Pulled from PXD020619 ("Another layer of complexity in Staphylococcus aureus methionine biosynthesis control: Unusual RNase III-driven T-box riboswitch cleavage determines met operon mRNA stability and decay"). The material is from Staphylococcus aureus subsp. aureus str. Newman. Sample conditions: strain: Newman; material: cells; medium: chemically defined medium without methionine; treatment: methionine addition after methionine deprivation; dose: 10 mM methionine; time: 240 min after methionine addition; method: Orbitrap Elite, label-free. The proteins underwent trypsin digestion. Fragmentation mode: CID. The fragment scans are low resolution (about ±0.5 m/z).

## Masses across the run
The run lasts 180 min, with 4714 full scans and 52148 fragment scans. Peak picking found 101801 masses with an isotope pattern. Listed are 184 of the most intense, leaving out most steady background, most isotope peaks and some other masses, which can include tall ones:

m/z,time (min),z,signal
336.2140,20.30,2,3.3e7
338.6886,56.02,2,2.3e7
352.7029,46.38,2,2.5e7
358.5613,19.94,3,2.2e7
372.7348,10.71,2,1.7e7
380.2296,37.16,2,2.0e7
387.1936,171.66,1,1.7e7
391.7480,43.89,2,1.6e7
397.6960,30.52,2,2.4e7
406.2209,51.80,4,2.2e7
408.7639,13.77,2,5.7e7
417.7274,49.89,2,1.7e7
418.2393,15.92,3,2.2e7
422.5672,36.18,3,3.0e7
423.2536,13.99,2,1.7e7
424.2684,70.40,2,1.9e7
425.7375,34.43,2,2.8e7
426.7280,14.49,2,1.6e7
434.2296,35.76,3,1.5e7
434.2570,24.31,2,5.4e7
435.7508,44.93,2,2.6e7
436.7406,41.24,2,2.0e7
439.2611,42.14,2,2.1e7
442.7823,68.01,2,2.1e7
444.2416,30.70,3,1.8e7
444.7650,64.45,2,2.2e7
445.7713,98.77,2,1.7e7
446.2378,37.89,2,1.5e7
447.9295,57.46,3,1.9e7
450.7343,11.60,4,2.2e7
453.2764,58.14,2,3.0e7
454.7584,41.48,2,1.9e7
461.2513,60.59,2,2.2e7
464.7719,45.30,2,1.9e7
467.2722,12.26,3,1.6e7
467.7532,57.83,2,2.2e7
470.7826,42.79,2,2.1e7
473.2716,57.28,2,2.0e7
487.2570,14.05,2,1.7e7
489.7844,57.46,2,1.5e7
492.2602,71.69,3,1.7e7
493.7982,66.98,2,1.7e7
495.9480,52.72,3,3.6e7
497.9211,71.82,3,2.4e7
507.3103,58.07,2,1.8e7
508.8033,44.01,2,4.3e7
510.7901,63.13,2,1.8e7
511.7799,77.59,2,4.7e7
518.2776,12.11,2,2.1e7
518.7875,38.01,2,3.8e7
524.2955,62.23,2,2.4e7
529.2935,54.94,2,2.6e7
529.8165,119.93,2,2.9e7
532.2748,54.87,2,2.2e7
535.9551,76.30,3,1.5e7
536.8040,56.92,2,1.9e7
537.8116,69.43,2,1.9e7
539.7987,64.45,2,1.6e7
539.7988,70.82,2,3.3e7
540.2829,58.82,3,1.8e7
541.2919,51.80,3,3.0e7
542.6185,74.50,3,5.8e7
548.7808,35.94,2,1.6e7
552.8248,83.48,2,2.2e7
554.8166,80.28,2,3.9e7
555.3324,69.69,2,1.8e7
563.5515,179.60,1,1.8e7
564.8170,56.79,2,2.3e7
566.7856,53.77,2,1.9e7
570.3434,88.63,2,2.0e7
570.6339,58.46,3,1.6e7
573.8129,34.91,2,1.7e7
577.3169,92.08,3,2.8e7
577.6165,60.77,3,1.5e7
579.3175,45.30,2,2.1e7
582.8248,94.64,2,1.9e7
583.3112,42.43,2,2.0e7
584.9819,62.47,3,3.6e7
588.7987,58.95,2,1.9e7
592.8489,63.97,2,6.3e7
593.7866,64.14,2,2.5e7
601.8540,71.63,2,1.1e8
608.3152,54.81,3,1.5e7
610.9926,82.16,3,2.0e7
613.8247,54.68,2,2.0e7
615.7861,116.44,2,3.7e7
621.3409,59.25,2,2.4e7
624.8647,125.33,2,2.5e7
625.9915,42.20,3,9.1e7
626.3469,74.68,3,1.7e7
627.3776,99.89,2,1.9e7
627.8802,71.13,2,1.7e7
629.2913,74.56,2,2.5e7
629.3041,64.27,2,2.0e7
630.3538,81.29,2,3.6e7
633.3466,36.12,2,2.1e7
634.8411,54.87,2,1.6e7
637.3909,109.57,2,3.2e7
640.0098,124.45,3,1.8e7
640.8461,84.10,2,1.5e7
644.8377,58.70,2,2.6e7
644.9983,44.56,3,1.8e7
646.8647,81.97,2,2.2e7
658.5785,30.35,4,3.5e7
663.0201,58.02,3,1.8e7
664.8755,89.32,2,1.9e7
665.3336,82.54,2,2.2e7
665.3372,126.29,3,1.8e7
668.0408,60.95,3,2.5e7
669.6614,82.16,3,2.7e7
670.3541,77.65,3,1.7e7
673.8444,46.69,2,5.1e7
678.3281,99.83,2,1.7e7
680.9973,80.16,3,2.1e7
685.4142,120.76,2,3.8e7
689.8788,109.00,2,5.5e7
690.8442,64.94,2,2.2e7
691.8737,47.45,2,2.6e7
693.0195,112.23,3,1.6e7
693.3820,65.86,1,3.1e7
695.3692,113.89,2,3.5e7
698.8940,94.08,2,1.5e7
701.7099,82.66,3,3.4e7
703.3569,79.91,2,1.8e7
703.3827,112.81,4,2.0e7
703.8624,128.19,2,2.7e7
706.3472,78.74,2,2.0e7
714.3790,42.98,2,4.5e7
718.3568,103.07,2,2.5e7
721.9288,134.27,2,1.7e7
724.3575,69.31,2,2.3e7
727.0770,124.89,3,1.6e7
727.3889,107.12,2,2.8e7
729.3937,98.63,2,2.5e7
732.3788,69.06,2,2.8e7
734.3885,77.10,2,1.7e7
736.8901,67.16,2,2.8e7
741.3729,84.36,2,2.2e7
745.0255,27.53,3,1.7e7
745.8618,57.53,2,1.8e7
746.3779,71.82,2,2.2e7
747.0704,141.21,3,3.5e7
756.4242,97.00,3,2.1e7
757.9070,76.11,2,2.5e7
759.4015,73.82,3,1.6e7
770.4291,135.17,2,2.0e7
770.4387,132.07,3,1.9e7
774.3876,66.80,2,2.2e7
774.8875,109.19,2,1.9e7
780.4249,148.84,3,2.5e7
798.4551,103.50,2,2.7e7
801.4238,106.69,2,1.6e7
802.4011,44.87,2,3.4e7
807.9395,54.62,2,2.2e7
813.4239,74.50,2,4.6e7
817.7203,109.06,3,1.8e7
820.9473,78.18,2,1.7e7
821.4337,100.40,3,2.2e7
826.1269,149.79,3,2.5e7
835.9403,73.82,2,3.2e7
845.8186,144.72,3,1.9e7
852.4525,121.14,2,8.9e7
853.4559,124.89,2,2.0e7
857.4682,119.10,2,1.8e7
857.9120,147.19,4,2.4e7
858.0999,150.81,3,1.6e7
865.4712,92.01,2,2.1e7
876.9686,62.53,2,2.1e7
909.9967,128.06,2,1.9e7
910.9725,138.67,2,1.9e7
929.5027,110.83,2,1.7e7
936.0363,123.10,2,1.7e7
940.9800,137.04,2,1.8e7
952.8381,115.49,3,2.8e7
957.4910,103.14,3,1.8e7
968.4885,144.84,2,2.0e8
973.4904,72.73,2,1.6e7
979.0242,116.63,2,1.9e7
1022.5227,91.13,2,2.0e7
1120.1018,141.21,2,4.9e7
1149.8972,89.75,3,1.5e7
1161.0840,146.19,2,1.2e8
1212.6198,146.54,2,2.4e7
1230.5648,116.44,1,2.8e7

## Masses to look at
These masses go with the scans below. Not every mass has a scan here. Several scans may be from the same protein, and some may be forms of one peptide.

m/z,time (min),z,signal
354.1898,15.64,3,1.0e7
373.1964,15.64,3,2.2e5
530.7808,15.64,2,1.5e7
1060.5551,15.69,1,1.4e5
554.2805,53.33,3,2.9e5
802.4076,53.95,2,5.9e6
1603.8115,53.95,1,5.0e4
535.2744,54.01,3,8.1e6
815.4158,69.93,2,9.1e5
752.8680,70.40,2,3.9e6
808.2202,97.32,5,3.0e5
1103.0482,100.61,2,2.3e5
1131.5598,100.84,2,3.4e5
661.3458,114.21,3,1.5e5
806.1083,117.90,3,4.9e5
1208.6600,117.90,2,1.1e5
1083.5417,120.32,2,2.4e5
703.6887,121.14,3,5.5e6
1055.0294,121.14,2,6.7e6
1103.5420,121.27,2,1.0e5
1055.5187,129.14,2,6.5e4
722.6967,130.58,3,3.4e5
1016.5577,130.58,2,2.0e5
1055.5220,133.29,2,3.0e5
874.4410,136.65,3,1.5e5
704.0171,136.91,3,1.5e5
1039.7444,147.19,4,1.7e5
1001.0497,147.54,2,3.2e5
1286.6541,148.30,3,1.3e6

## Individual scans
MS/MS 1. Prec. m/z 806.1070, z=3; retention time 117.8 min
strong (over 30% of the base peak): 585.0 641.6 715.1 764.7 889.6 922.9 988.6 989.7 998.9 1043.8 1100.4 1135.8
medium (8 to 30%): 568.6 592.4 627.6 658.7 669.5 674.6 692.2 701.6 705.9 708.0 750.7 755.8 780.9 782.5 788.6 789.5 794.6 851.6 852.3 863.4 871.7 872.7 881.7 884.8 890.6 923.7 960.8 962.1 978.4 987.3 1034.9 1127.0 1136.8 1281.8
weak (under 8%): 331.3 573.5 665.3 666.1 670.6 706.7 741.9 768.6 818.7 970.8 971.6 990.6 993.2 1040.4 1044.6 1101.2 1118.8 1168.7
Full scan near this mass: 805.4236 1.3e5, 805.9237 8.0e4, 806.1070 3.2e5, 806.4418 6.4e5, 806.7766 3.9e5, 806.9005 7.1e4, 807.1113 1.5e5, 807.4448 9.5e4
Peak identities: 331.3 = y3; 568.6 = y10^2; 573.5 = y5; 585.0 = b11^2; 641.6 = b12^2; 669.5 = b6; 674.6 = y6; 715.1 = b13^2; 755.8 = b14-18^2; 764.7 = b14^2; 782.5 = b7; 788.6 = y7; 789.5 = y7 M+1; 881.7 = b8; 889.6 = y8; 890.6 = y8 M+1; 922.9 = b17^2; 970.8 = y9-18; 971.6 = y9-17; 987.3 = b18^2; 988.6 = y9; 989.7 = y9 M+1; 1034.9 = b19-18^2; 1043.8 = b19^2; 1100.4 = b20^2; 1118.8 = y10-17; 1135.8 = y10 or b21^2; 1168.7 = b11; 1281.8 = b12
Peptide candidates:
1. IGDRVQLVGDDLFVTNTEILAK (99%)
From: Enolase (eno, A6QF85)

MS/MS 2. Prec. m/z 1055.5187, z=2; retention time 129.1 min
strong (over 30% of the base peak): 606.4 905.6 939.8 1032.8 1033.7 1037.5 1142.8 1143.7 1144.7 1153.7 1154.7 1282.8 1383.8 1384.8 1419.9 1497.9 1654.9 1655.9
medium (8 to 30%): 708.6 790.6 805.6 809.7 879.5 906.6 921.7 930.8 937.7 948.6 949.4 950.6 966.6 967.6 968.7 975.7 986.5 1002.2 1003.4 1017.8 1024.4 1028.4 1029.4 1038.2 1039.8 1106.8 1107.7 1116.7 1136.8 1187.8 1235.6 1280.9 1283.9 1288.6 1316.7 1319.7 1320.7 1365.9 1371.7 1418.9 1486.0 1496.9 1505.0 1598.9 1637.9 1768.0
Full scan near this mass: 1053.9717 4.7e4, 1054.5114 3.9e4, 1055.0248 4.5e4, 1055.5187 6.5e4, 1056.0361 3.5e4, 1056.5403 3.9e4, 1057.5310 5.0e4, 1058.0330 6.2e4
Peak identities: 606.4 = y5; 790.6 = y7; 905.6 = y8; 906.6 = y8 M+1; 948.6 = y17^2; 1153.7 = y10; 1154.7 = y10 M+1; 1187.8 = b11-18; 1282.8 = y11; 1283.9 = y11 M+1; 1383.8 = y12; 1384.8 = y12 M+1; 1496.9 = y13; 1505.0 = b14; 1637.9 = y15-17; 1654.9 = y15; 1655.9 = y15 M+1; 1768.0 = y16
Peptide candidates:
1. VN(+0.98)QIGTLTETFDAIEMAQK (55%)
2. VNQIGTLTETFDAIEMAQK via the M+1 peak (25%)
3. VNQ(+0.98)IGTLTETFDAIEMAQK (15%)
From: Enolase (eno, A6QF85)

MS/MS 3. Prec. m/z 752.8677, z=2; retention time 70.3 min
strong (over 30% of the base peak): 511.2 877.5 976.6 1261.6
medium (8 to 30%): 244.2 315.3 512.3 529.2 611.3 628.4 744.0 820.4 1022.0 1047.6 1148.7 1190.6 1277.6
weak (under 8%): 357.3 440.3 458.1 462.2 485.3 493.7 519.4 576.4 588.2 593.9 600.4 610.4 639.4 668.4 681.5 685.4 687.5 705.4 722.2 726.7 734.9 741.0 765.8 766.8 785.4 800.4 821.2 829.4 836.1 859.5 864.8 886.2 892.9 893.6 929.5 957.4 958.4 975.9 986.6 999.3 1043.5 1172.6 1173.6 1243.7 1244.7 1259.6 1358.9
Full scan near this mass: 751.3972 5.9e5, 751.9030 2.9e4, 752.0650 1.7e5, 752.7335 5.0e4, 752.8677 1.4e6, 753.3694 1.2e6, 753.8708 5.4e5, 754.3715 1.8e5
Peak identities: 244.2 = y2; 315.3 = y3; 357.3 = b3; 440.3 = b4-18; 462.2 = y4; 511.2 = b5-18; 512.3 = b5-18 M+1; 519.4 = y5; 529.2 = b5; 576.4 = y6; 600.4 = a6; 610.4 = b6-18; 611.3 = b6-17; 628.4 = b6; 639.4 = y13^2; 668.4 = b7-17; 685.4 = b7; 705.4 = y7; 744.0 = parent-18^2; 800.4 = b8; 820.4 = y8; 877.5 = y9; 929.5 = b9; 976.6 = y10; 986.6 = b10; 1043.5 = b11; 1047.6 = y11; 1148.7 = y12; 1172.6 = b12-18; 1190.6 = b12; 1243.7 = b13-18; 1244.7 = b13-18 M+1; 1259.6 = y13-18; 1261.6 = b13; 1277.6 = y13
Peptide candidates:
1. (+57.02)-GLETAVGDEGGFAPK (70%)
2. anything else (30%)
From: Enolase (eno, A6QF85), if the peptide is right

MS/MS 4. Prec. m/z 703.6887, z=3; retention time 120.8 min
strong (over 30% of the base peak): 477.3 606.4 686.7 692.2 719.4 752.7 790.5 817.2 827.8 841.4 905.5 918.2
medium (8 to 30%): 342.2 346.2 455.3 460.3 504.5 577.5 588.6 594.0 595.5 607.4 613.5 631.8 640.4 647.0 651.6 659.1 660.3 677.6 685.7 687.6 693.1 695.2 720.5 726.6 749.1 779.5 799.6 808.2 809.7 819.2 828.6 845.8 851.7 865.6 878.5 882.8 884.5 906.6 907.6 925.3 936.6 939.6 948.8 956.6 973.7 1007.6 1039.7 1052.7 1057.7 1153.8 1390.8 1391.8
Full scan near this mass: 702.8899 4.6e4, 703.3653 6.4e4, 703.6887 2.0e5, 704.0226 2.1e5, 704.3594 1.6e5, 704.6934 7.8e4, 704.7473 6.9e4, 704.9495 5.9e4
Peak identities: 342.2 = b3; 346.2 = y3; 455.3 = b4; 460.3 = y4-17; 477.3 = y4; 577.5 = y10^2; 594.0 = b11-18^2; 606.4 = y5; 607.4 = y5 M+1; 613.5 = b6; 651.6 = b12-18^2; 660.3 = b12^2; 692.2 = y12^2; 719.4 = y6; 720.5 = y6 M+1; 726.6 = b7; 749.1 = y13^2; 752.7 = b14^2; 790.5 = y7; 799.6 = y14^2; 808.2 = b15-18^2; 817.2 = b15^2; 827.8 = y15^2; 882.8 = b16^2; 884.5 = y16^2; 905.5 = y8; 906.6 = y8 M+1; 918.2 = b17^2; 948.8 = y17^2; 956.6 = b9; 1039.7 = b10-18; 1052.7 = y9; 1057.7 = b10; 1153.8 = y10; 1390.8 = b13; 1391.8 = b13 M+1
Peptide candidates:
1. VNQIGTLTETFDAIEMAQK (99%)
From: Enolase (eno, A6QF85)

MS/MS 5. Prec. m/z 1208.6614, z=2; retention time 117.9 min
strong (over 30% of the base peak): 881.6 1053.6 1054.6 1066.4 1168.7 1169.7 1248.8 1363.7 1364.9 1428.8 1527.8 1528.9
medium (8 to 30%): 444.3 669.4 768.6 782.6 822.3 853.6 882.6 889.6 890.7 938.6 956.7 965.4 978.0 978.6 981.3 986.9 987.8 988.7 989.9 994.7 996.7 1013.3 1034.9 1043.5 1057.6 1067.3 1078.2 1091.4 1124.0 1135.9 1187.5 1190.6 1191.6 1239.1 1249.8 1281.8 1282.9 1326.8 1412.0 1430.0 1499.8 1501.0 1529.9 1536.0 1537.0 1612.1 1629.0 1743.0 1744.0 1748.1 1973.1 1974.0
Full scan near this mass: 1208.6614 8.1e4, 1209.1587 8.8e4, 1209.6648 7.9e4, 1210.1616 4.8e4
Same neutral mass as scan 1, at another charge and at about the same time. The peaks in common include that scan's b6, b7, b8, b11, b12 and y8.
Peak identities: 444.3 = y4; 669.4 = b6; 768.6 = y14^2; 782.6 = b7; 853.6 = a8; 881.6 = b8; 882.6 = b8 M+1; 889.6 = y8; 890.7 = y8 M+1; 938.6 = b9; 1053.6 = b10; 1054.6 = b10 M+1; 1066.4 = y19^2; 1124.0 = y20^2; 1135.9 = b21^2 or y10; 1168.7 = b11; 1169.7 = b11 M+1; 1248.8 = y11; 1249.8 = y11 M+1; 1281.8 = b12; 1282.9 = b12 M+1; 1363.7 = y12; 1364.9 = y12 M+1; 1428.8 = b13; 1527.8 = b14; 1528.9 = b14 M+1; 1629.0 = b15; 1743.0 = b16; 1744.0 = b16 M+1; 1748.1 = y16; 1973.1 = b18; 1974.0 = b18 M+1
Peptide candidates:
1. IGDRVQLVGDDLFVTNTEILAK (99%)
From: Enolase (eno, A6QF85)

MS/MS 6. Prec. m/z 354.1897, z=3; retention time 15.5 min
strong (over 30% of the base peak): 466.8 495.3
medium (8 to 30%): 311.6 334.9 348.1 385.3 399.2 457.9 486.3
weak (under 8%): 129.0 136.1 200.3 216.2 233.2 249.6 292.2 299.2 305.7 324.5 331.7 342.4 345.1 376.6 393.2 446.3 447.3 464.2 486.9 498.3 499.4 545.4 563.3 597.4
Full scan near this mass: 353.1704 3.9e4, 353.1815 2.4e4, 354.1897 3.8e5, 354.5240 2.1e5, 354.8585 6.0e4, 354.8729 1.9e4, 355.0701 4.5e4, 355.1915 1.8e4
Peak identities: 129.0 = b2; 136.1 = imm. Y; 249.6 = y4^2; 292.2 = b3; 299.2 = y5^2; 311.6 = y8^3; 334.9 = y6^2; 348.1 = parent-18^3; 385.3 = y7^2; 399.2 = y3; 457.9 = y8-18^2; 464.2 = b5; 466.8 = y8^2; 486.3 = y9-18^2; 495.3 = y9^2; 498.3 = y4; 499.4 = y4 M+1; 563.3 = b6; 597.4 = y5
Peptide candidates:
1. AGYTAVVSHR (99%)
From: Enolase (eno, A6QF85)

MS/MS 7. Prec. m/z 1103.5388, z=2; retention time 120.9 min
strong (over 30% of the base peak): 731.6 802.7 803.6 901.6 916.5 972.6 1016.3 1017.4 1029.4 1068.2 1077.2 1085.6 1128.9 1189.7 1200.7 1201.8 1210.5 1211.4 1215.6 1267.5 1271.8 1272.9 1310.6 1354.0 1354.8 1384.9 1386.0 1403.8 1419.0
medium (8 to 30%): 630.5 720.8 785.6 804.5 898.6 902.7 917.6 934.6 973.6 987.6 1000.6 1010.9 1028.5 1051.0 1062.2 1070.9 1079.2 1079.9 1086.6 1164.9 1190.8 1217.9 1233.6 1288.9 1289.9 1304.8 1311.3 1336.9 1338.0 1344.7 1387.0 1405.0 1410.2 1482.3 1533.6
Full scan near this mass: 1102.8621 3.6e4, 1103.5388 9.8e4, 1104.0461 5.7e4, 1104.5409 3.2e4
Peak identities: 630.5 = y6; 731.6 = y7; 802.7 = y8; 803.6 = y8 M+1; 901.6 = y9; 902.7 = y9 M+1; 934.6 = b9; 972.6 = y10; 973.6 = y10 M+1; 987.6 = b10-18; 1085.6 = y11; 1086.6 = y11 M+1; 1200.7 = y12; 1201.8 = y12 M+1; 1215.6 = b12-18; 1233.6 = b12; 1271.8 = y13; 1272.9 = y13 M+1; 1304.8 = b13; 1384.9 = y14; 1386.0 = y14 M+1; 1403.8 = b14; 1405.0 = b14 M+1
Peptide candidates:
1. SGETEDTTIADIAVATNAGQIK via the M+1 peak (90%)
From: Enolase (eno, A6QF85)

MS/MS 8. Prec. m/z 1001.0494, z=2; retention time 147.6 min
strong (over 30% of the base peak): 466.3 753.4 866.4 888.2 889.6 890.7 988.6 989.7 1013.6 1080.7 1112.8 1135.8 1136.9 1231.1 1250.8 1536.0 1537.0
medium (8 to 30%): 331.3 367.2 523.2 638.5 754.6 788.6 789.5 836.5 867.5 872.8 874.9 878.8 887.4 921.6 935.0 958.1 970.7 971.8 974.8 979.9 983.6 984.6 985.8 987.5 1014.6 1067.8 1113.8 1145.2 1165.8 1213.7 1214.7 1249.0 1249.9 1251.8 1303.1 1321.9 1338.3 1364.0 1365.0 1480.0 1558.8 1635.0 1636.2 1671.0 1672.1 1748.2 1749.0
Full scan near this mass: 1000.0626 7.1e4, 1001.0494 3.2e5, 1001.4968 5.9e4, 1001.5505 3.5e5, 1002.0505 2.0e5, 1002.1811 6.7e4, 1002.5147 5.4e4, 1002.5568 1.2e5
Relative to scan 1, the neutral mass is about 415.21 Da lighter. Recurring here: that scan's y3, y7, y8 and y9. Moved by the same mass: that scan's b7 to 367.2 (b3 here), b8 to 466.3 (b4 here), b11 to 753.4 (b7 here), b12 to 866.4 (b8 here).
Peak identities: 331.3 = y3; 367.2 = b3; 466.3 = b4; 523.2 = b5; 638.5 = b6; 753.4 = b7; 754.6 = b7 M+1; 788.6 = y7; 866.4 = b8; 867.5 = b8 M+1; 874.9 = y16^2; 889.6 = y8; 890.7 = y8 M+1; 970.7 = y9-18; 988.6 = y9; 989.7 = y9 M+1; 1013.6 = b9; 1014.6 = b9 M+1; 1112.8 = b10; 1113.8 = b10 M+1; 1135.8 = y10; 1136.9 = y10 M+1; 1213.7 = b11; 1249.0 = y11; 1249.9 = y11 M+1; 1364.0 = y12; 1536.0 = y14; 1635.0 = y15; 1636.2 = y15 M+1; 1671.0 = b15; 1672.1 = b15 M+1; 1748.2 = y16; 1749.0 = y16 M+1
Peptide candidates:
1. (+26.02)-VQLVGDDLFVTNTEILAK (90%)
From: Enolase (eno, A6QF85)

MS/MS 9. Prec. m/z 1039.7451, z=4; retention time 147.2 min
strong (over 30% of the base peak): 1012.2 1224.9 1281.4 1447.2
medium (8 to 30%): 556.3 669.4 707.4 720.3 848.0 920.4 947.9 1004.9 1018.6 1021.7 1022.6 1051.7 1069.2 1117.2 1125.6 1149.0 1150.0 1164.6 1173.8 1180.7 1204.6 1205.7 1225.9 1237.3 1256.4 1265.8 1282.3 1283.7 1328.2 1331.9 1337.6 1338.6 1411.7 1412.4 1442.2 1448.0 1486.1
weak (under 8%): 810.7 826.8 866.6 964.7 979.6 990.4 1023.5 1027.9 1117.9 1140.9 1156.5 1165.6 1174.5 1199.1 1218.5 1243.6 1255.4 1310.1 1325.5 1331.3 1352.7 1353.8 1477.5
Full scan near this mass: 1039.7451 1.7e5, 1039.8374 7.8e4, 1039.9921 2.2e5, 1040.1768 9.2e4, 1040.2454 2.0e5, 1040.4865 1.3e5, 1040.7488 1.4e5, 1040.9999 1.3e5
Peak identities: 866.6 = b15^2; 920.4 = y7; 1012.2 = b17^2; 1051.7 = b18-18^2; 1117.2 = b19^2; 1149.0 = y19^2; 1164.6 = y9 or b20-18^2; 1173.8 = b20^2; 1256.4 = b32^3; 1352.7 = y11
Peptide candidates:
1. RTAAEQVDYLEQLVDKYPIITIEDGMDENDWDGWK (90%)
From: Enolase (eno, A6QF85)

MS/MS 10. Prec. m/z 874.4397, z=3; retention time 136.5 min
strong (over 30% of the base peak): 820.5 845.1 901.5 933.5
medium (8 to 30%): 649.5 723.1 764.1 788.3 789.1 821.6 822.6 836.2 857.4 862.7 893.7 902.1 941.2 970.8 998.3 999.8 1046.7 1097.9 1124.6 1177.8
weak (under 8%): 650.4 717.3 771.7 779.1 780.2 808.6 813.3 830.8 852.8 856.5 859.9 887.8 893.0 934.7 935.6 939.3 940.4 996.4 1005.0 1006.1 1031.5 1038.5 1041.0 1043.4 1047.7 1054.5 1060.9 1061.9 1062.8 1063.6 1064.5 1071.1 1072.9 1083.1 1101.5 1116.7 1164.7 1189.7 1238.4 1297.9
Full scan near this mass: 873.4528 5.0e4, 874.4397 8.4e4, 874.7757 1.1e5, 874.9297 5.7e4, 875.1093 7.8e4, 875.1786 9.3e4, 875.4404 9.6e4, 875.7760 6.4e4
Peak identities: 649.5 = b13^2; 723.1 = b14^2; 788.3 = b15^2; 820.5 = y8; 821.6 = y8 M+1; 836.2 = b16-18^2; 845.1 = b16^2; 901.5 = b17^2; 933.5 = y9; 934.7 = y9 M+1; 941.2 = b18-18^2; 999.8 = b19^2; 1046.7 = y10; 1047.7 = y10 M+1; 1063.6 = b21^2; 1164.7 = b23^2; 1177.8 = y11; 1238.4 = b24^2
Peptide candidates:
1. GGSHSDAPIAFQEFMILPVGATTFK (99%)
From: Enolase (eno, A6QF85)

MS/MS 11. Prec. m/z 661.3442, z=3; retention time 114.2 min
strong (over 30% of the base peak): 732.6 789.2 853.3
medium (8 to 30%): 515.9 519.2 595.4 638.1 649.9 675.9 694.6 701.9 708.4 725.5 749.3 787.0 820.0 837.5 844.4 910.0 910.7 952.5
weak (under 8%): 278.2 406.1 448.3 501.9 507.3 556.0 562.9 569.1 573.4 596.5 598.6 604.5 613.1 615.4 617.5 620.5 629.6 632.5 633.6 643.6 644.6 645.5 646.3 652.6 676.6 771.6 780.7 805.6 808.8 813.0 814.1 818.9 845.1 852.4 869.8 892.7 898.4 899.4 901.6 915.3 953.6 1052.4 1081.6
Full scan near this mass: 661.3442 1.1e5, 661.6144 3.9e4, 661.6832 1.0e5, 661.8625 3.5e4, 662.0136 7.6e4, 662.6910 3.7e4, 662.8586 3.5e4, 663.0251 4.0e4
Peak identities: 278.2 = b2; 406.1 = b3; 448.3 = y4; 515.9 = b8^2; 519.2 = b4; 573.4 = b9^2; 595.4 = y5; 596.5 = y5 M+1; 615.4 = b5-17; 632.5 = b5; 638.1 = b10^2; 675.9 = y11^2; 694.6 = b11^2; 708.4 = y6; 732.6 = y12^2; 789.2 = y13^2; 837.5 = y7; 853.3 = y14^2; 901.6 = b7; 952.5 = y8; 953.6 = y8 M+1; 1081.6 = y9
Peptide candidates:
1. YNQLLRIEDELFETAK (99%)
From: Enolase (eno, A6QF85)

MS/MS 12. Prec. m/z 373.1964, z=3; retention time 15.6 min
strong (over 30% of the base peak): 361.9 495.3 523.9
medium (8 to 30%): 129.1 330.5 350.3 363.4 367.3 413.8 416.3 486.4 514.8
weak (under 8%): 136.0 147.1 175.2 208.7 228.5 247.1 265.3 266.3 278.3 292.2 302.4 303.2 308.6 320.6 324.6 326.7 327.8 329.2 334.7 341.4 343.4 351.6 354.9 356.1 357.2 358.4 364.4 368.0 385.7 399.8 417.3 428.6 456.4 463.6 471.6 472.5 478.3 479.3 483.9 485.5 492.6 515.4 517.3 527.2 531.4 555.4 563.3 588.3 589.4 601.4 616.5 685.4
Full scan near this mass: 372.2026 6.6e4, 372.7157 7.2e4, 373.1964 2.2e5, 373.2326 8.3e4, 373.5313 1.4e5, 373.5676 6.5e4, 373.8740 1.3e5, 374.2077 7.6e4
Relative to scan 6, this peptide measures about 57.02 Da heavier. The peaks in common include scan 6's b2 and b3. Moved by the same mass, divided by the ion's charge: that scan's y3 to 456.4, y5^2 to 327.8, y6^2 to 363.4, y7^2 to 413.8, y8^2 to 495.3.
Peak identities: 129.1 = b2; 136.0 = imm. Y; 292.2 = b3; 327.8 = y5^2; 330.5 = y8^3; 363.4 = y6^2; 367.3 = parent-18^3; 413.8 = y7^2; 456.4 = y3; 486.4 = y8-18^2; 495.3 = y8^2; 514.8 = y9-18^2; 523.9 = y9^2
Peptide candidates:
1. AGYTAVVSH(+57.02)R (75%)
2. anything else (25%)
From: Enolase (eno, A6QF85), if the peptide is right

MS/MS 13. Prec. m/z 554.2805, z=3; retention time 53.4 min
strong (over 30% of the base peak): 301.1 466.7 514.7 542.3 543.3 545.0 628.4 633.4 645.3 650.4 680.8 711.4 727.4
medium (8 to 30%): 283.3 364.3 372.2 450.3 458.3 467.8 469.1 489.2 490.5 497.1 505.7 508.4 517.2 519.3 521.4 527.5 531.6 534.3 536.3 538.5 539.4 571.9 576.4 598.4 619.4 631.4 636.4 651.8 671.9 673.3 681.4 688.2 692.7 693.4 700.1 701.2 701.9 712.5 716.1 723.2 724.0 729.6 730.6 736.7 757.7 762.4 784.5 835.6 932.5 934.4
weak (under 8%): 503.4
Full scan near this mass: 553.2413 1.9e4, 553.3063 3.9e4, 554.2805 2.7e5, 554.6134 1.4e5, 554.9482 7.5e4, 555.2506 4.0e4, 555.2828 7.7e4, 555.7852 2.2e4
Peak identities: -
Peptide candidates: unknown

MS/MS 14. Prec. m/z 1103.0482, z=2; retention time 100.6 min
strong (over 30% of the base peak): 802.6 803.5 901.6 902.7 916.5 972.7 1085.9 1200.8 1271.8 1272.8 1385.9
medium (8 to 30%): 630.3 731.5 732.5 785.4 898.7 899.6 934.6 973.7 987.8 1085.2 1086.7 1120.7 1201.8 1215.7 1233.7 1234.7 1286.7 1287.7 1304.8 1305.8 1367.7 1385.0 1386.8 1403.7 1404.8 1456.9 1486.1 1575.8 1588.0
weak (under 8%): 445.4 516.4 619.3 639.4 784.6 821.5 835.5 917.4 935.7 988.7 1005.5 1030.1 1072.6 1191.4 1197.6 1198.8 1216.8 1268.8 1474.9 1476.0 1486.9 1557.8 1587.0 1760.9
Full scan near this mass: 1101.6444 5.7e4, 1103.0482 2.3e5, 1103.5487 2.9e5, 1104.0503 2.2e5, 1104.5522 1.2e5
Peak identities: 445.4 = y4; 516.4 = y5; 619.3 = b6; 630.3 = y6; 731.5 = y7; 732.5 = y7 M+1; 784.6 = y8-18; 802.6 = y8; 803.5 = y8 M+1; 821.5 = b8; 901.6 = y9; 902.7 = y9 M+1; 916.5 = b9-18 or y18^2; 934.6 = b9; 935.7 = b9 M+1; 972.7 = y10; 973.7 = y10 M+1; 1005.5 = b10; 1085.9 = y11; 1086.7 = y11 M+1; 1120.7 = b11; 1200.8 = y12; 1201.8 = y12 M+1; 1215.7 = b12-18; 1216.8 = b12-18 M+1; 1233.7 = b12; 1234.7 = b12 M+1; 1271.8 = y13; 1272.8 = y13 M+1; 1286.7 = b13-18; 1287.7 = b13-18 M+1; 1304.8 = b13; 1305.8 = b13 M+1; 1385.0 = y14; 1385.9 = b14-18; 1386.8 = b14-18 M+1; 1403.7 = b14; 1404.8 = b14 M+1; 1456.9 = b15-18; 1474.9 = b15; 1476.0 = b15 M+1; 1486.1 = y15; 1486.9 = y15 M+1; 1557.8 = b16-18; 1575.8 = b16; 1587.0 = y16; 1760.9 = b18
Peptide candidates:
1. SGETEDTTIADIAVATNAGQIK (99%)
From: Enolase (eno, A6QF85)

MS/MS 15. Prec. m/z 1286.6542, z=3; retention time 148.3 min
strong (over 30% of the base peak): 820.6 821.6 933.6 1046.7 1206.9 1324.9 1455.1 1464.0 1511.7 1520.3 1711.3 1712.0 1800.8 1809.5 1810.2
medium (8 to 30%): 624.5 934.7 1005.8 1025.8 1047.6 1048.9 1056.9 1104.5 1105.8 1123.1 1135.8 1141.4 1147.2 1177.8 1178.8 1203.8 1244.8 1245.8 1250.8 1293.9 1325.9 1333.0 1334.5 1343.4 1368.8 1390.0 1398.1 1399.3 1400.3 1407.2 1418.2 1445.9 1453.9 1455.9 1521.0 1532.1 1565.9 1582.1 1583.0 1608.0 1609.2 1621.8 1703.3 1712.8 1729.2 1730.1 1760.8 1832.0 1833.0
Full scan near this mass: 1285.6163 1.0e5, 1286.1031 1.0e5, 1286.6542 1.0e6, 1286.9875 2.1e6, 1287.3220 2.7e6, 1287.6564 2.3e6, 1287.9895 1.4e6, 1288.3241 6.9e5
Against scan 10, this peptide measures about 1236.64 Da heavier. The peaks in common include that scan's y8, y9, y10 and y11.
Peak identities: 624.5 = y6; 820.6 = y8; 821.6 = y8 M+1; 933.6 = y9; 934.7 = y9 M+1; 1005.8 = y18^2; 1046.7 = y10; 1047.6 = y10 M+1; 1177.8 = y11; 1178.8 = y11 M+1; 1324.9 = y12; 1325.9 = y12 M+1; 1453.9 = y13; 1711.3 = y32^2; 1712.0 = y15-17; 1760.8 = y33^2 or b17-17
Peptide candidates:
1. QLPVPMMNIVNGGSHSDAPIAFQEFMILPVGATTFK (90%)
From: Enolase (eno, A6QF85)

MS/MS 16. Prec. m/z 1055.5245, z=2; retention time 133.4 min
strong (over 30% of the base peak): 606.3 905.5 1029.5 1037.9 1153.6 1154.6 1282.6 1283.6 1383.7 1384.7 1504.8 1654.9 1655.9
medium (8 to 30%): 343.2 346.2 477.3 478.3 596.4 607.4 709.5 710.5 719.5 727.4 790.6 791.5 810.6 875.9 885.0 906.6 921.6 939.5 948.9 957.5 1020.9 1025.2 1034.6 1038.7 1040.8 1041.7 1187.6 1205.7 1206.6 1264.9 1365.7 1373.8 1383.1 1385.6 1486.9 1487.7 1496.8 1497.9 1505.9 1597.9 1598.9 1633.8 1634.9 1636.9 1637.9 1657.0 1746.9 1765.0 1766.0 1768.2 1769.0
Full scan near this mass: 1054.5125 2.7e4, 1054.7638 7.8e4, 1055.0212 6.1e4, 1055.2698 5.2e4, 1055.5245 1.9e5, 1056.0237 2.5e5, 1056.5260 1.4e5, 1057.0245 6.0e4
Peak identities: 343.2 = b3; 346.2 = y3; 477.3 = y4; 596.4 = b6-18; 606.3 = y5; 607.4 = y5 M+1; 709.5 = b7-18; 719.5 = y6; 727.4 = b7; 790.6 = y7 or y14-18^2; 810.6 = b8-18; 905.5 = y8; 906.6 = y8 M+1; 939.5 = b9-18; 957.5 = b9; 1034.6 = y9-18; 1153.6 = y10; 1154.6 = y10 M+1; 1187.6 = b11-18; 1205.7 = b11; 1282.6 = y11; 1283.6 = y11 M+1; 1365.7 = y12-18; 1383.7 = y12; 1384.7 = y12 M+1; 1486.9 = b14-18; 1487.7 = b14-18 M+1; 1496.8 = y13; 1497.9 = y13 M+1; 1504.8 = b14; 1505.9 = b14 M+1; 1597.9 = y14; 1598.9 = y14 M+1; 1633.8 = b15; 1634.9 = b15 M+1; 1636.9 = y15-18; 1654.9 = y15; 1746.9 = b16-18; 1765.0 = b16; 1766.0 = b16 M+1
Peptide candidates:
1. VNQ(+0.98)IGTLTETFDAIEMAQK (45%)
2. VN(+0.98)QIGTLTETFDAIEMAQK (35%)
3. anything else (20%)
Too few site-determining ions to place the modification firmly.
From: Enolase (eno, A6QF85), if the peptide is right

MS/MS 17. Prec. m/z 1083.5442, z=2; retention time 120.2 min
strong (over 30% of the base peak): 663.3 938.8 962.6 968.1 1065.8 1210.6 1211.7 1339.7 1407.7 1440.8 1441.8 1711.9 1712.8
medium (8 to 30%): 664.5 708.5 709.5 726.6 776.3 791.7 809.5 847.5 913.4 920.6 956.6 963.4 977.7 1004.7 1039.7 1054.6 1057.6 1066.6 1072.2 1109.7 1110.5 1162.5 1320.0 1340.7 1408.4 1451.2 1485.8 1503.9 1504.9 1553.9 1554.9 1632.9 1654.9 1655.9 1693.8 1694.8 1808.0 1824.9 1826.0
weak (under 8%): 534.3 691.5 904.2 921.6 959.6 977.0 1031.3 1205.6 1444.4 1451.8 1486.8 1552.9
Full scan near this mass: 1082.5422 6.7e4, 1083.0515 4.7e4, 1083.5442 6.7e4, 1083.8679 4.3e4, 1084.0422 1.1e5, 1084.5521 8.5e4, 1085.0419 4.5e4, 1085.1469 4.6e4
Against scan 4, this peptide measures about 57.03 Da heavier. Shared peaks include scan 4's b7, b9 and b10. Moved by the same mass: that scan's y4 to 534.3, y5 to 663.3, y7 to 847.5, y8 to 962.6, y9 to 1109.7.
Peak identities: 534.3 = y4; 663.3 = y5; 664.5 = y5 M+1; 708.5 = b7-18; 726.6 = b7; 809.5 = b8-18; 847.5 = y7; 904.2 = y16-18^2; 913.4 = y16^2; 956.6 = b9; 962.6 = y8; 963.4 = y8 M+1; 968.1 = y17-18^2; 977.0 = y17^2; 1039.7 = b10-18; 1057.6 = b10; 1109.7 = y9; 1110.5 = y9 M+1; 1210.6 = y10; 1211.7 = y10 M+1; 1339.7 = y11; 1340.7 = y11 M+1; 1440.8 = y12; 1441.8 = y12 M+1; 1485.8 = b14-18; 1503.9 = b14; 1553.9 = y13; 1554.9 = y13 M+1; 1632.9 = b15; 1654.9 = y14; 1655.9 = y14 M+1; 1711.9 = y15; 1712.8 = y15 M+1; 1808.0 = y16-17; 1824.9 = y16; 1826.0 = y16 M+1
Peptide candidates:
1. VNQIGTLTETFDAIEM(+57.02)AQK (60%)
2. VNQIGTLTETFDAIEMAQK(+57.02) (10%)
3. anything else (30%)
Too few site-determining ions to place the modification firmly.
From: Enolase (eno, A6QF85), if the peptide is right

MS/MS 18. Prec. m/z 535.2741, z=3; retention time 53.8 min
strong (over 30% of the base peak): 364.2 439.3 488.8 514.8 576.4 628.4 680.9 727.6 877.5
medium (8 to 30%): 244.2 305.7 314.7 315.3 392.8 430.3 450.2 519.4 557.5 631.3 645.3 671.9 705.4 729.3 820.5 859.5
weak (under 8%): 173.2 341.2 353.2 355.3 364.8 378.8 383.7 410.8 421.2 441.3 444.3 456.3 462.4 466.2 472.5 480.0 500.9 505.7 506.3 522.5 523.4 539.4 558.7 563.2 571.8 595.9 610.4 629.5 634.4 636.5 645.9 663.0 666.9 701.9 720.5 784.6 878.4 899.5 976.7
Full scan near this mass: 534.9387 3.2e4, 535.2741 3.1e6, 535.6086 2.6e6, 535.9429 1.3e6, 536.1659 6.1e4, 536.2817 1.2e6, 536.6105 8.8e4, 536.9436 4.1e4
Peak identities: 244.2 = y2; 314.7 = b6^2; 315.3 = y3; 353.2 = y7^2; 364.2 = b7^2; 392.8 = b8^2; 410.8 = y8^2; 430.3 = y9-18^2; 439.3 = y9^2; 444.3 = y4-18; 450.2 = b9^2; 456.3 = b4; 462.4 = y4; 488.8 = y10^2; 514.8 = b10^2; 519.4 = y5; 539.4 = b5-18; 557.5 = b5; 576.4 = y6; 610.4 = b6-18; 628.4 = b6; 629.5 = b6 M+1; 645.3 = b13^2; 671.9 = b14-18^2; 680.9 = b14^2; 705.4 = y7; 727.6 = b7; 729.3 = b15^2; 784.6 = b8; 820.5 = y8; 859.5 = y9-18; 877.5 = y9; 878.4 = y9 M+1; 899.5 = b9; 976.7 = y10
Peptide candidates:
1. RGLETAVGDEGGFAPK (99%)
From: Enolase (eno, A6QF85)

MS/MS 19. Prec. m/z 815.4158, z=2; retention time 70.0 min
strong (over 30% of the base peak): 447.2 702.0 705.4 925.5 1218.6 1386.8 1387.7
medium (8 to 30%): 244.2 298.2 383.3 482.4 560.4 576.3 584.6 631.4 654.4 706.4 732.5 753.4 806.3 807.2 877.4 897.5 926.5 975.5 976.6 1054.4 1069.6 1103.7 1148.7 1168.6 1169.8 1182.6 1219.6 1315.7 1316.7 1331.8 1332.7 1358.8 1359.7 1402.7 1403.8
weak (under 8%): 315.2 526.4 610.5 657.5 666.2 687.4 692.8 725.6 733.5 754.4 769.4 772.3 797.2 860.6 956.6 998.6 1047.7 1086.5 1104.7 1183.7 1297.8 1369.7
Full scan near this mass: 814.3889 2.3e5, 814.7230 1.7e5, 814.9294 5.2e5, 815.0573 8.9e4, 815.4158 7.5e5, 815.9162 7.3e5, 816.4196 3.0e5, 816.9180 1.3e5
Compared with scan 18, this peptide measures about 26.02 Da heavier. Shared peaks include that scan's y2, y3, y6, y7 and y9. Shifted by that mass: that scan's b4 to 482.4, b6 to 654.4, b7 to 753.4, b9 to 925.5.
Peak identities: 244.2 = y2; 298.2 = y3-17; 315.2 = y3; 482.4 = b4; 576.3 = y6; 654.4 = b6; 705.4 = y7; 706.4 = y7 M+1; 725.6 = a7; 753.4 = b7; 754.4 = b7 M+1; 806.3 = parent-18^2; 860.6 = y9-17; 877.4 = y9; 897.5 = a9; 925.5 = b9; 926.5 = b9 M+1; 1054.4 = b10; 1148.7 = y12; 1168.6 = b12; 1169.8 = b12 M+1; 1315.7 = b13; 1316.7 = b13 M+1; 1369.7 = b14-17; 1386.8 = b14; 1387.7 = b14 M+1
Peptide candidates:
1. (+26.02)-RGLETAVGDEGGFAPK (70%)
2. anything else (30%)
From: Enolase (eno, A6QF85), if the peptide is right

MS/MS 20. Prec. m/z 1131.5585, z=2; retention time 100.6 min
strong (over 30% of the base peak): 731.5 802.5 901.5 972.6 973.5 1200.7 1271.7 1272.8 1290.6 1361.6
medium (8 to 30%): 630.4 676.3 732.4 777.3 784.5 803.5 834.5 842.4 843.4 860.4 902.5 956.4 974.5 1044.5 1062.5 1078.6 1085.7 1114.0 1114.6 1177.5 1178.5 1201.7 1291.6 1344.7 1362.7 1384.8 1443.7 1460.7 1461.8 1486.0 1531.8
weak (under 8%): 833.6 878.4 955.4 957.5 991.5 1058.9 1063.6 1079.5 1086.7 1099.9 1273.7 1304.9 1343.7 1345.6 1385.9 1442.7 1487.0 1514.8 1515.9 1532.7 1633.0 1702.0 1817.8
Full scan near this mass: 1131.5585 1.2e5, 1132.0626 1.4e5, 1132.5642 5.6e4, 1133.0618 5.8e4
Relative to scan 14, this peptide measures about 57.02 Da heavier. Shared peaks include that scan's y8, y9, y10, y11, y12, y13, y14 and y15. Shifted by that mass: scan 14's b6 to 676.3, b8 to 878.4, b9 to 991.5, b10 to 1062.5, b11 to 1177.5.
Peak identities: 630.4 = y6; 676.3 = b6; 731.5 = y7; 732.4 = y7 M+1; 777.3 = b7; 784.5 = y8-18; 802.5 = y8; 803.5 = y8 M+1; 860.4 = b8-18; 878.4 = b8; 901.5 = y9; 902.5 = y9 M+1; 972.6 = y10; 991.5 = b9; 1044.5 = b10-18; 1062.5 = b10; 1063.6 = b10 M+1; 1085.7 = y11; 1086.7 = y11 M+1; 1177.5 = b11; 1178.5 = b11 M+1; 1200.7 = y12; 1201.7 = y12 M+1; 1271.7 = y13; 1272.8 = y13 M+1; 1290.6 = b12; 1291.6 = b12 M+1; 1343.7 = b13-18; 1361.6 = b13; 1362.7 = b13 M+1; 1384.8 = y14; 1385.9 = y14 M+1; 1442.7 = b14-18; 1460.7 = b14; 1461.8 = b14 M+1; 1486.0 = y15; 1487.0 = y15 M+1; 1531.8 = b15; 1532.7 = b15 M+1; 1633.0 = b16; 1702.0 = y17; 1817.8 = b18
Peptide candidates:
1. (+57.02)-SGETEDTTIADIAVATNAGQIK (65%)
2. anything else (35%)
From: Enolase (eno, A6QF85), if the peptide is right

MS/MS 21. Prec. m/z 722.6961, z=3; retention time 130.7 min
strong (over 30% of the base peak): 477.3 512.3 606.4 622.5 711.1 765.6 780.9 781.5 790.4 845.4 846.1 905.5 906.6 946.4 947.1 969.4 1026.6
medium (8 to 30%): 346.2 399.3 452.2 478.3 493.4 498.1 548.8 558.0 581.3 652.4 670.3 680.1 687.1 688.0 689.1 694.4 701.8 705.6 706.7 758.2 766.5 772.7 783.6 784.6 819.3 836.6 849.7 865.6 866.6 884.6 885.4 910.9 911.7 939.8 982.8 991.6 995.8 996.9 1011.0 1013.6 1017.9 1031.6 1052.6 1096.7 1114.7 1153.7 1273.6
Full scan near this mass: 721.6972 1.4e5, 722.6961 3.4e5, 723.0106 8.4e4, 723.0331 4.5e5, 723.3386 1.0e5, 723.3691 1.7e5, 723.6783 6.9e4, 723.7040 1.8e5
Against scan 4, this peptide measures about 57.02 Da heavier. Recurring here: scan 4's y3, y4, y5, y7, y8, y9 and y10. Moved by the same mass: that scan's b3 to 399.3, b4 to 512.3, b7 to 783.6, b9 to 1013.6, b10 to 1114.7.
Peak identities: 346.2 = y3; 399.3 = b3; 477.3 = y4; 478.3 = y4 M+1; 512.3 = b4; 548.8 = b10-18^2; 558.0 = b10^2; 606.4 = y5; 622.5 = b11-18^2; 652.4 = b6-18; 680.1 = b12-18^2; 689.1 = b12^2; 780.9 = b14^2; 783.6 = b7; 784.6 = b7 M+1; 790.4 = y7; 836.6 = b15-18^2; 845.4 = b15^2; 884.6 = y16^2 or b8; 905.5 = y8; 906.6 = y8 M+1; 910.9 = b16^2; 946.4 = b17^2; 1013.6 = b9; 1052.6 = y9; 1114.7 = b10; 1153.7 = y10
Peptide candidates:
1. (+57.02)-VNQIGTLTETFDAIEMAQK (70%)
2. anything else (30%)
From: Enolase (eno, A6QF85), if the peptide is right

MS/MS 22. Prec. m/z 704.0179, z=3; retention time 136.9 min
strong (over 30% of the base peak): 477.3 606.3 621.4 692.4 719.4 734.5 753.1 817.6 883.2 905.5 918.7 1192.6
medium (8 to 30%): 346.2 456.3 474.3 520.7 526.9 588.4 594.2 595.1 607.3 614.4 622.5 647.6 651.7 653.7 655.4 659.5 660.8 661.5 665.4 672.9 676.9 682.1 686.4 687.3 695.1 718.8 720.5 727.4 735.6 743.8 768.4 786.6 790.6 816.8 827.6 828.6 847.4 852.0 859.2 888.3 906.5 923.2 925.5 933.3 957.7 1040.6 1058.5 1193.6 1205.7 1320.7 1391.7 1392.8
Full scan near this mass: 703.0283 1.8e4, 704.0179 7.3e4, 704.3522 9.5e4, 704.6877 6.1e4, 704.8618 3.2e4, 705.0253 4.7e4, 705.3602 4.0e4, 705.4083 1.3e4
Against scan 4, the neutral mass is about 0.99 Da heavier. The peaks in common include that scan's b16^2, b17^2, y3, y4, y5, y6, y8 and y12^2.
Peak identities: 346.2 = y3; 456.3 = b4; 477.3 = y4; 526.9 = y9^2; 588.4 = y5-18; 606.3 = y5; 607.3 = y5 M+1; 614.4 = b6; 660.8 = b12^2; 692.4 = y12^2; 719.4 = y6; 720.5 = y6 M+1; 727.4 = b7; 753.1 = b14^2; 790.6 = y7 or y14-18^2; 817.6 = b15^2; 883.2 = b16^2; 905.5 = y8; 906.5 = y8 M+1; 918.7 = b17^2; 957.7 = b9; 1040.6 = b10-18; 1058.5 = b10; 1205.7 = b11; 1320.7 = b12; 1391.7 = b13; 1392.8 = b13 M+1
Peptide candidates:
1. VN(+0.98)QIGTLTETFDAIEMAQK (70%)
2. VNQ(+0.98)IGTLTETFDAIEMAQK (25%)
Too few site-determining ions to place the modification firmly.
From: Enolase (eno, A6QF85)

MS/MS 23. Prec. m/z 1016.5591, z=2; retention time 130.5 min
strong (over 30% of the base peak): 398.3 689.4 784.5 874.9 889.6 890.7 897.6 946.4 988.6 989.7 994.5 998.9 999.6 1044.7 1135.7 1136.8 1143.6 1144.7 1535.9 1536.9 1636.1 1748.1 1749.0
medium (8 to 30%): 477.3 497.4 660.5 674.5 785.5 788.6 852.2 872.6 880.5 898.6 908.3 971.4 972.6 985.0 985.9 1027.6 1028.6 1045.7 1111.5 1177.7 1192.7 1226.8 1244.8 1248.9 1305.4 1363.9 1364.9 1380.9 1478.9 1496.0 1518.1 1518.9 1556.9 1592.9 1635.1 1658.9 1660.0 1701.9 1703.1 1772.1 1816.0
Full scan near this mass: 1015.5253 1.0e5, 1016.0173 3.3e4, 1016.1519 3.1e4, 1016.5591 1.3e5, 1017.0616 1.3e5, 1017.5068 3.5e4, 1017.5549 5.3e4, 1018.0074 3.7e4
Peak identities: 398.3 = b3; 497.4 = b4; 674.5 = y6; 784.5 = b7; 785.5 = b7 M+1; 788.6 = y7; 872.6 = y8-17; 874.9 = y16^2; 880.5 = b8-17; 889.6 = y8; 890.7 = y8 M+1; 897.6 = b8; 898.6 = b8 M+1; 988.6 = y9; 989.7 = y9 M+1; 1027.6 = b9-17; 1044.7 = b9; 1045.7 = b9 M+1; 1135.7 = y10; 1136.8 = y10 M+1; 1143.6 = b10; 1144.7 = b10 M+1; 1226.8 = b11-18; 1244.8 = b11; 1248.9 = y11; 1363.9 = y12; 1364.9 = y12 M+1; 1478.9 = y13; 1535.9 = y14; 1536.9 = y14 M+1; 1635.1 = y15; 1701.9 = b15; 1703.1 = b15 M+1; 1748.1 = y16; 1749.0 = y16 M+1
Peptide candidates:
1. (+57.02)-VQLVGDDLFVTNTEILAK (30%)
2. anything else (70%)
From: Enolase (eno, A6QF85), if the peptide is right

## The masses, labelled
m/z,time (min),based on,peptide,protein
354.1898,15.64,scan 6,AGYTAVVSHR,eno
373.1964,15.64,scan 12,AGYTAVVSH(+57.02)R (uncertain),"eno, if the peptide is right"
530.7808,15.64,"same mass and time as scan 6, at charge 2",AGYTAVVSHR,eno
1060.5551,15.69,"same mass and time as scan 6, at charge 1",AGYTAVVSHR,eno
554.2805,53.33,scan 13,no label,-
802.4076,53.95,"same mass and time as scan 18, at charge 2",RGLETAVGDEGGFAPK,eno
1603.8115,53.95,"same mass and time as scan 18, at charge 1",RGLETAVGDEGGFAPK,eno
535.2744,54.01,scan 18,RGLETAVGDEGGFAPK,eno
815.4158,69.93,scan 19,(+26.02)-RGLETAVGDEGGFAPK (uncertain),"eno, if the peptide is right"
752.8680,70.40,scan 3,(+57.02)-GLETAVGDEGGFAPK (uncertain),"eno, if the peptide is right"
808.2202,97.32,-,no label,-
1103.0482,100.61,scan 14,SGETEDTTIADIAVATNAGQIK,eno
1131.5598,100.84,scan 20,(+57.02)-SGETEDTTIADIAVATNAGQIK (uncertain),"eno, if the peptide is right"
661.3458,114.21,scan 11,YNQLLRIEDELFETAK,eno
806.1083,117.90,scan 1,IGDRVQLVGDDLFVTNTEILAK,eno
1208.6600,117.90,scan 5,IGDRVQLVGDDLFVTNTEILAK,eno
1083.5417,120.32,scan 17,VNQIGTLTETFDAIEM(+57.02)AQK (uncertain),"eno, if the peptide is right"
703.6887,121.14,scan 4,VNQIGTLTETFDAIEMAQK,eno
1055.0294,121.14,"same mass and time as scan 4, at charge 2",VNQIGTLTETFDAIEMAQK,eno
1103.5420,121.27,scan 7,SGETEDTTIADIAVATNAGQIK via the M+1 peak,eno
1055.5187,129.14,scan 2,VN(+0.98)QIGTLTETFDAIEMAQK (modification uncertain),eno
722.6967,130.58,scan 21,(+57.02)-VNQIGTLTETFDAIEMAQK (uncertain),"eno, if the peptide is right"
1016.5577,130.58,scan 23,(+57.02)-VQLVGDDLFVTNTEILAK (only a guess),"eno, if the peptide is right"
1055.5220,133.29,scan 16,VNQ(+0.98)IGTLTETFDAIEMAQK (only a guess),"eno, if the peptide is right"
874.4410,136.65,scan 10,GGSHSDAPIAFQEFMILPVGATTFK,eno
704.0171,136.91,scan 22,VN(+0.98)QIGTLTETFDAIEMAQK (site uncertain),eno
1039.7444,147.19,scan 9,RTAAEQVDYLEQLVDKYPIITIEDGMDENDWDGWK,eno
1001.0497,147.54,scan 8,(+26.02)-VQLVGDDLFVTNTEILAK,eno
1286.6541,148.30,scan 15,QLPVPMMNIVNGGSHSDAPIAFQEFMILPVGATTFK,eno

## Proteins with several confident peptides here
- Scans 1, 2, 4, 5, 6, 7, 8, 9, 10, 11, 14, 15, 18 and 22: 10 peptides of Enolase (eno, A6QF85). These scans cover residues 143-178, 198-213, 269-303, 309-330, 344-394 and 407-422 of its 434 residues. Scans 3, 12, 16, 17, 19, 20, 21 and 23 may belong here too.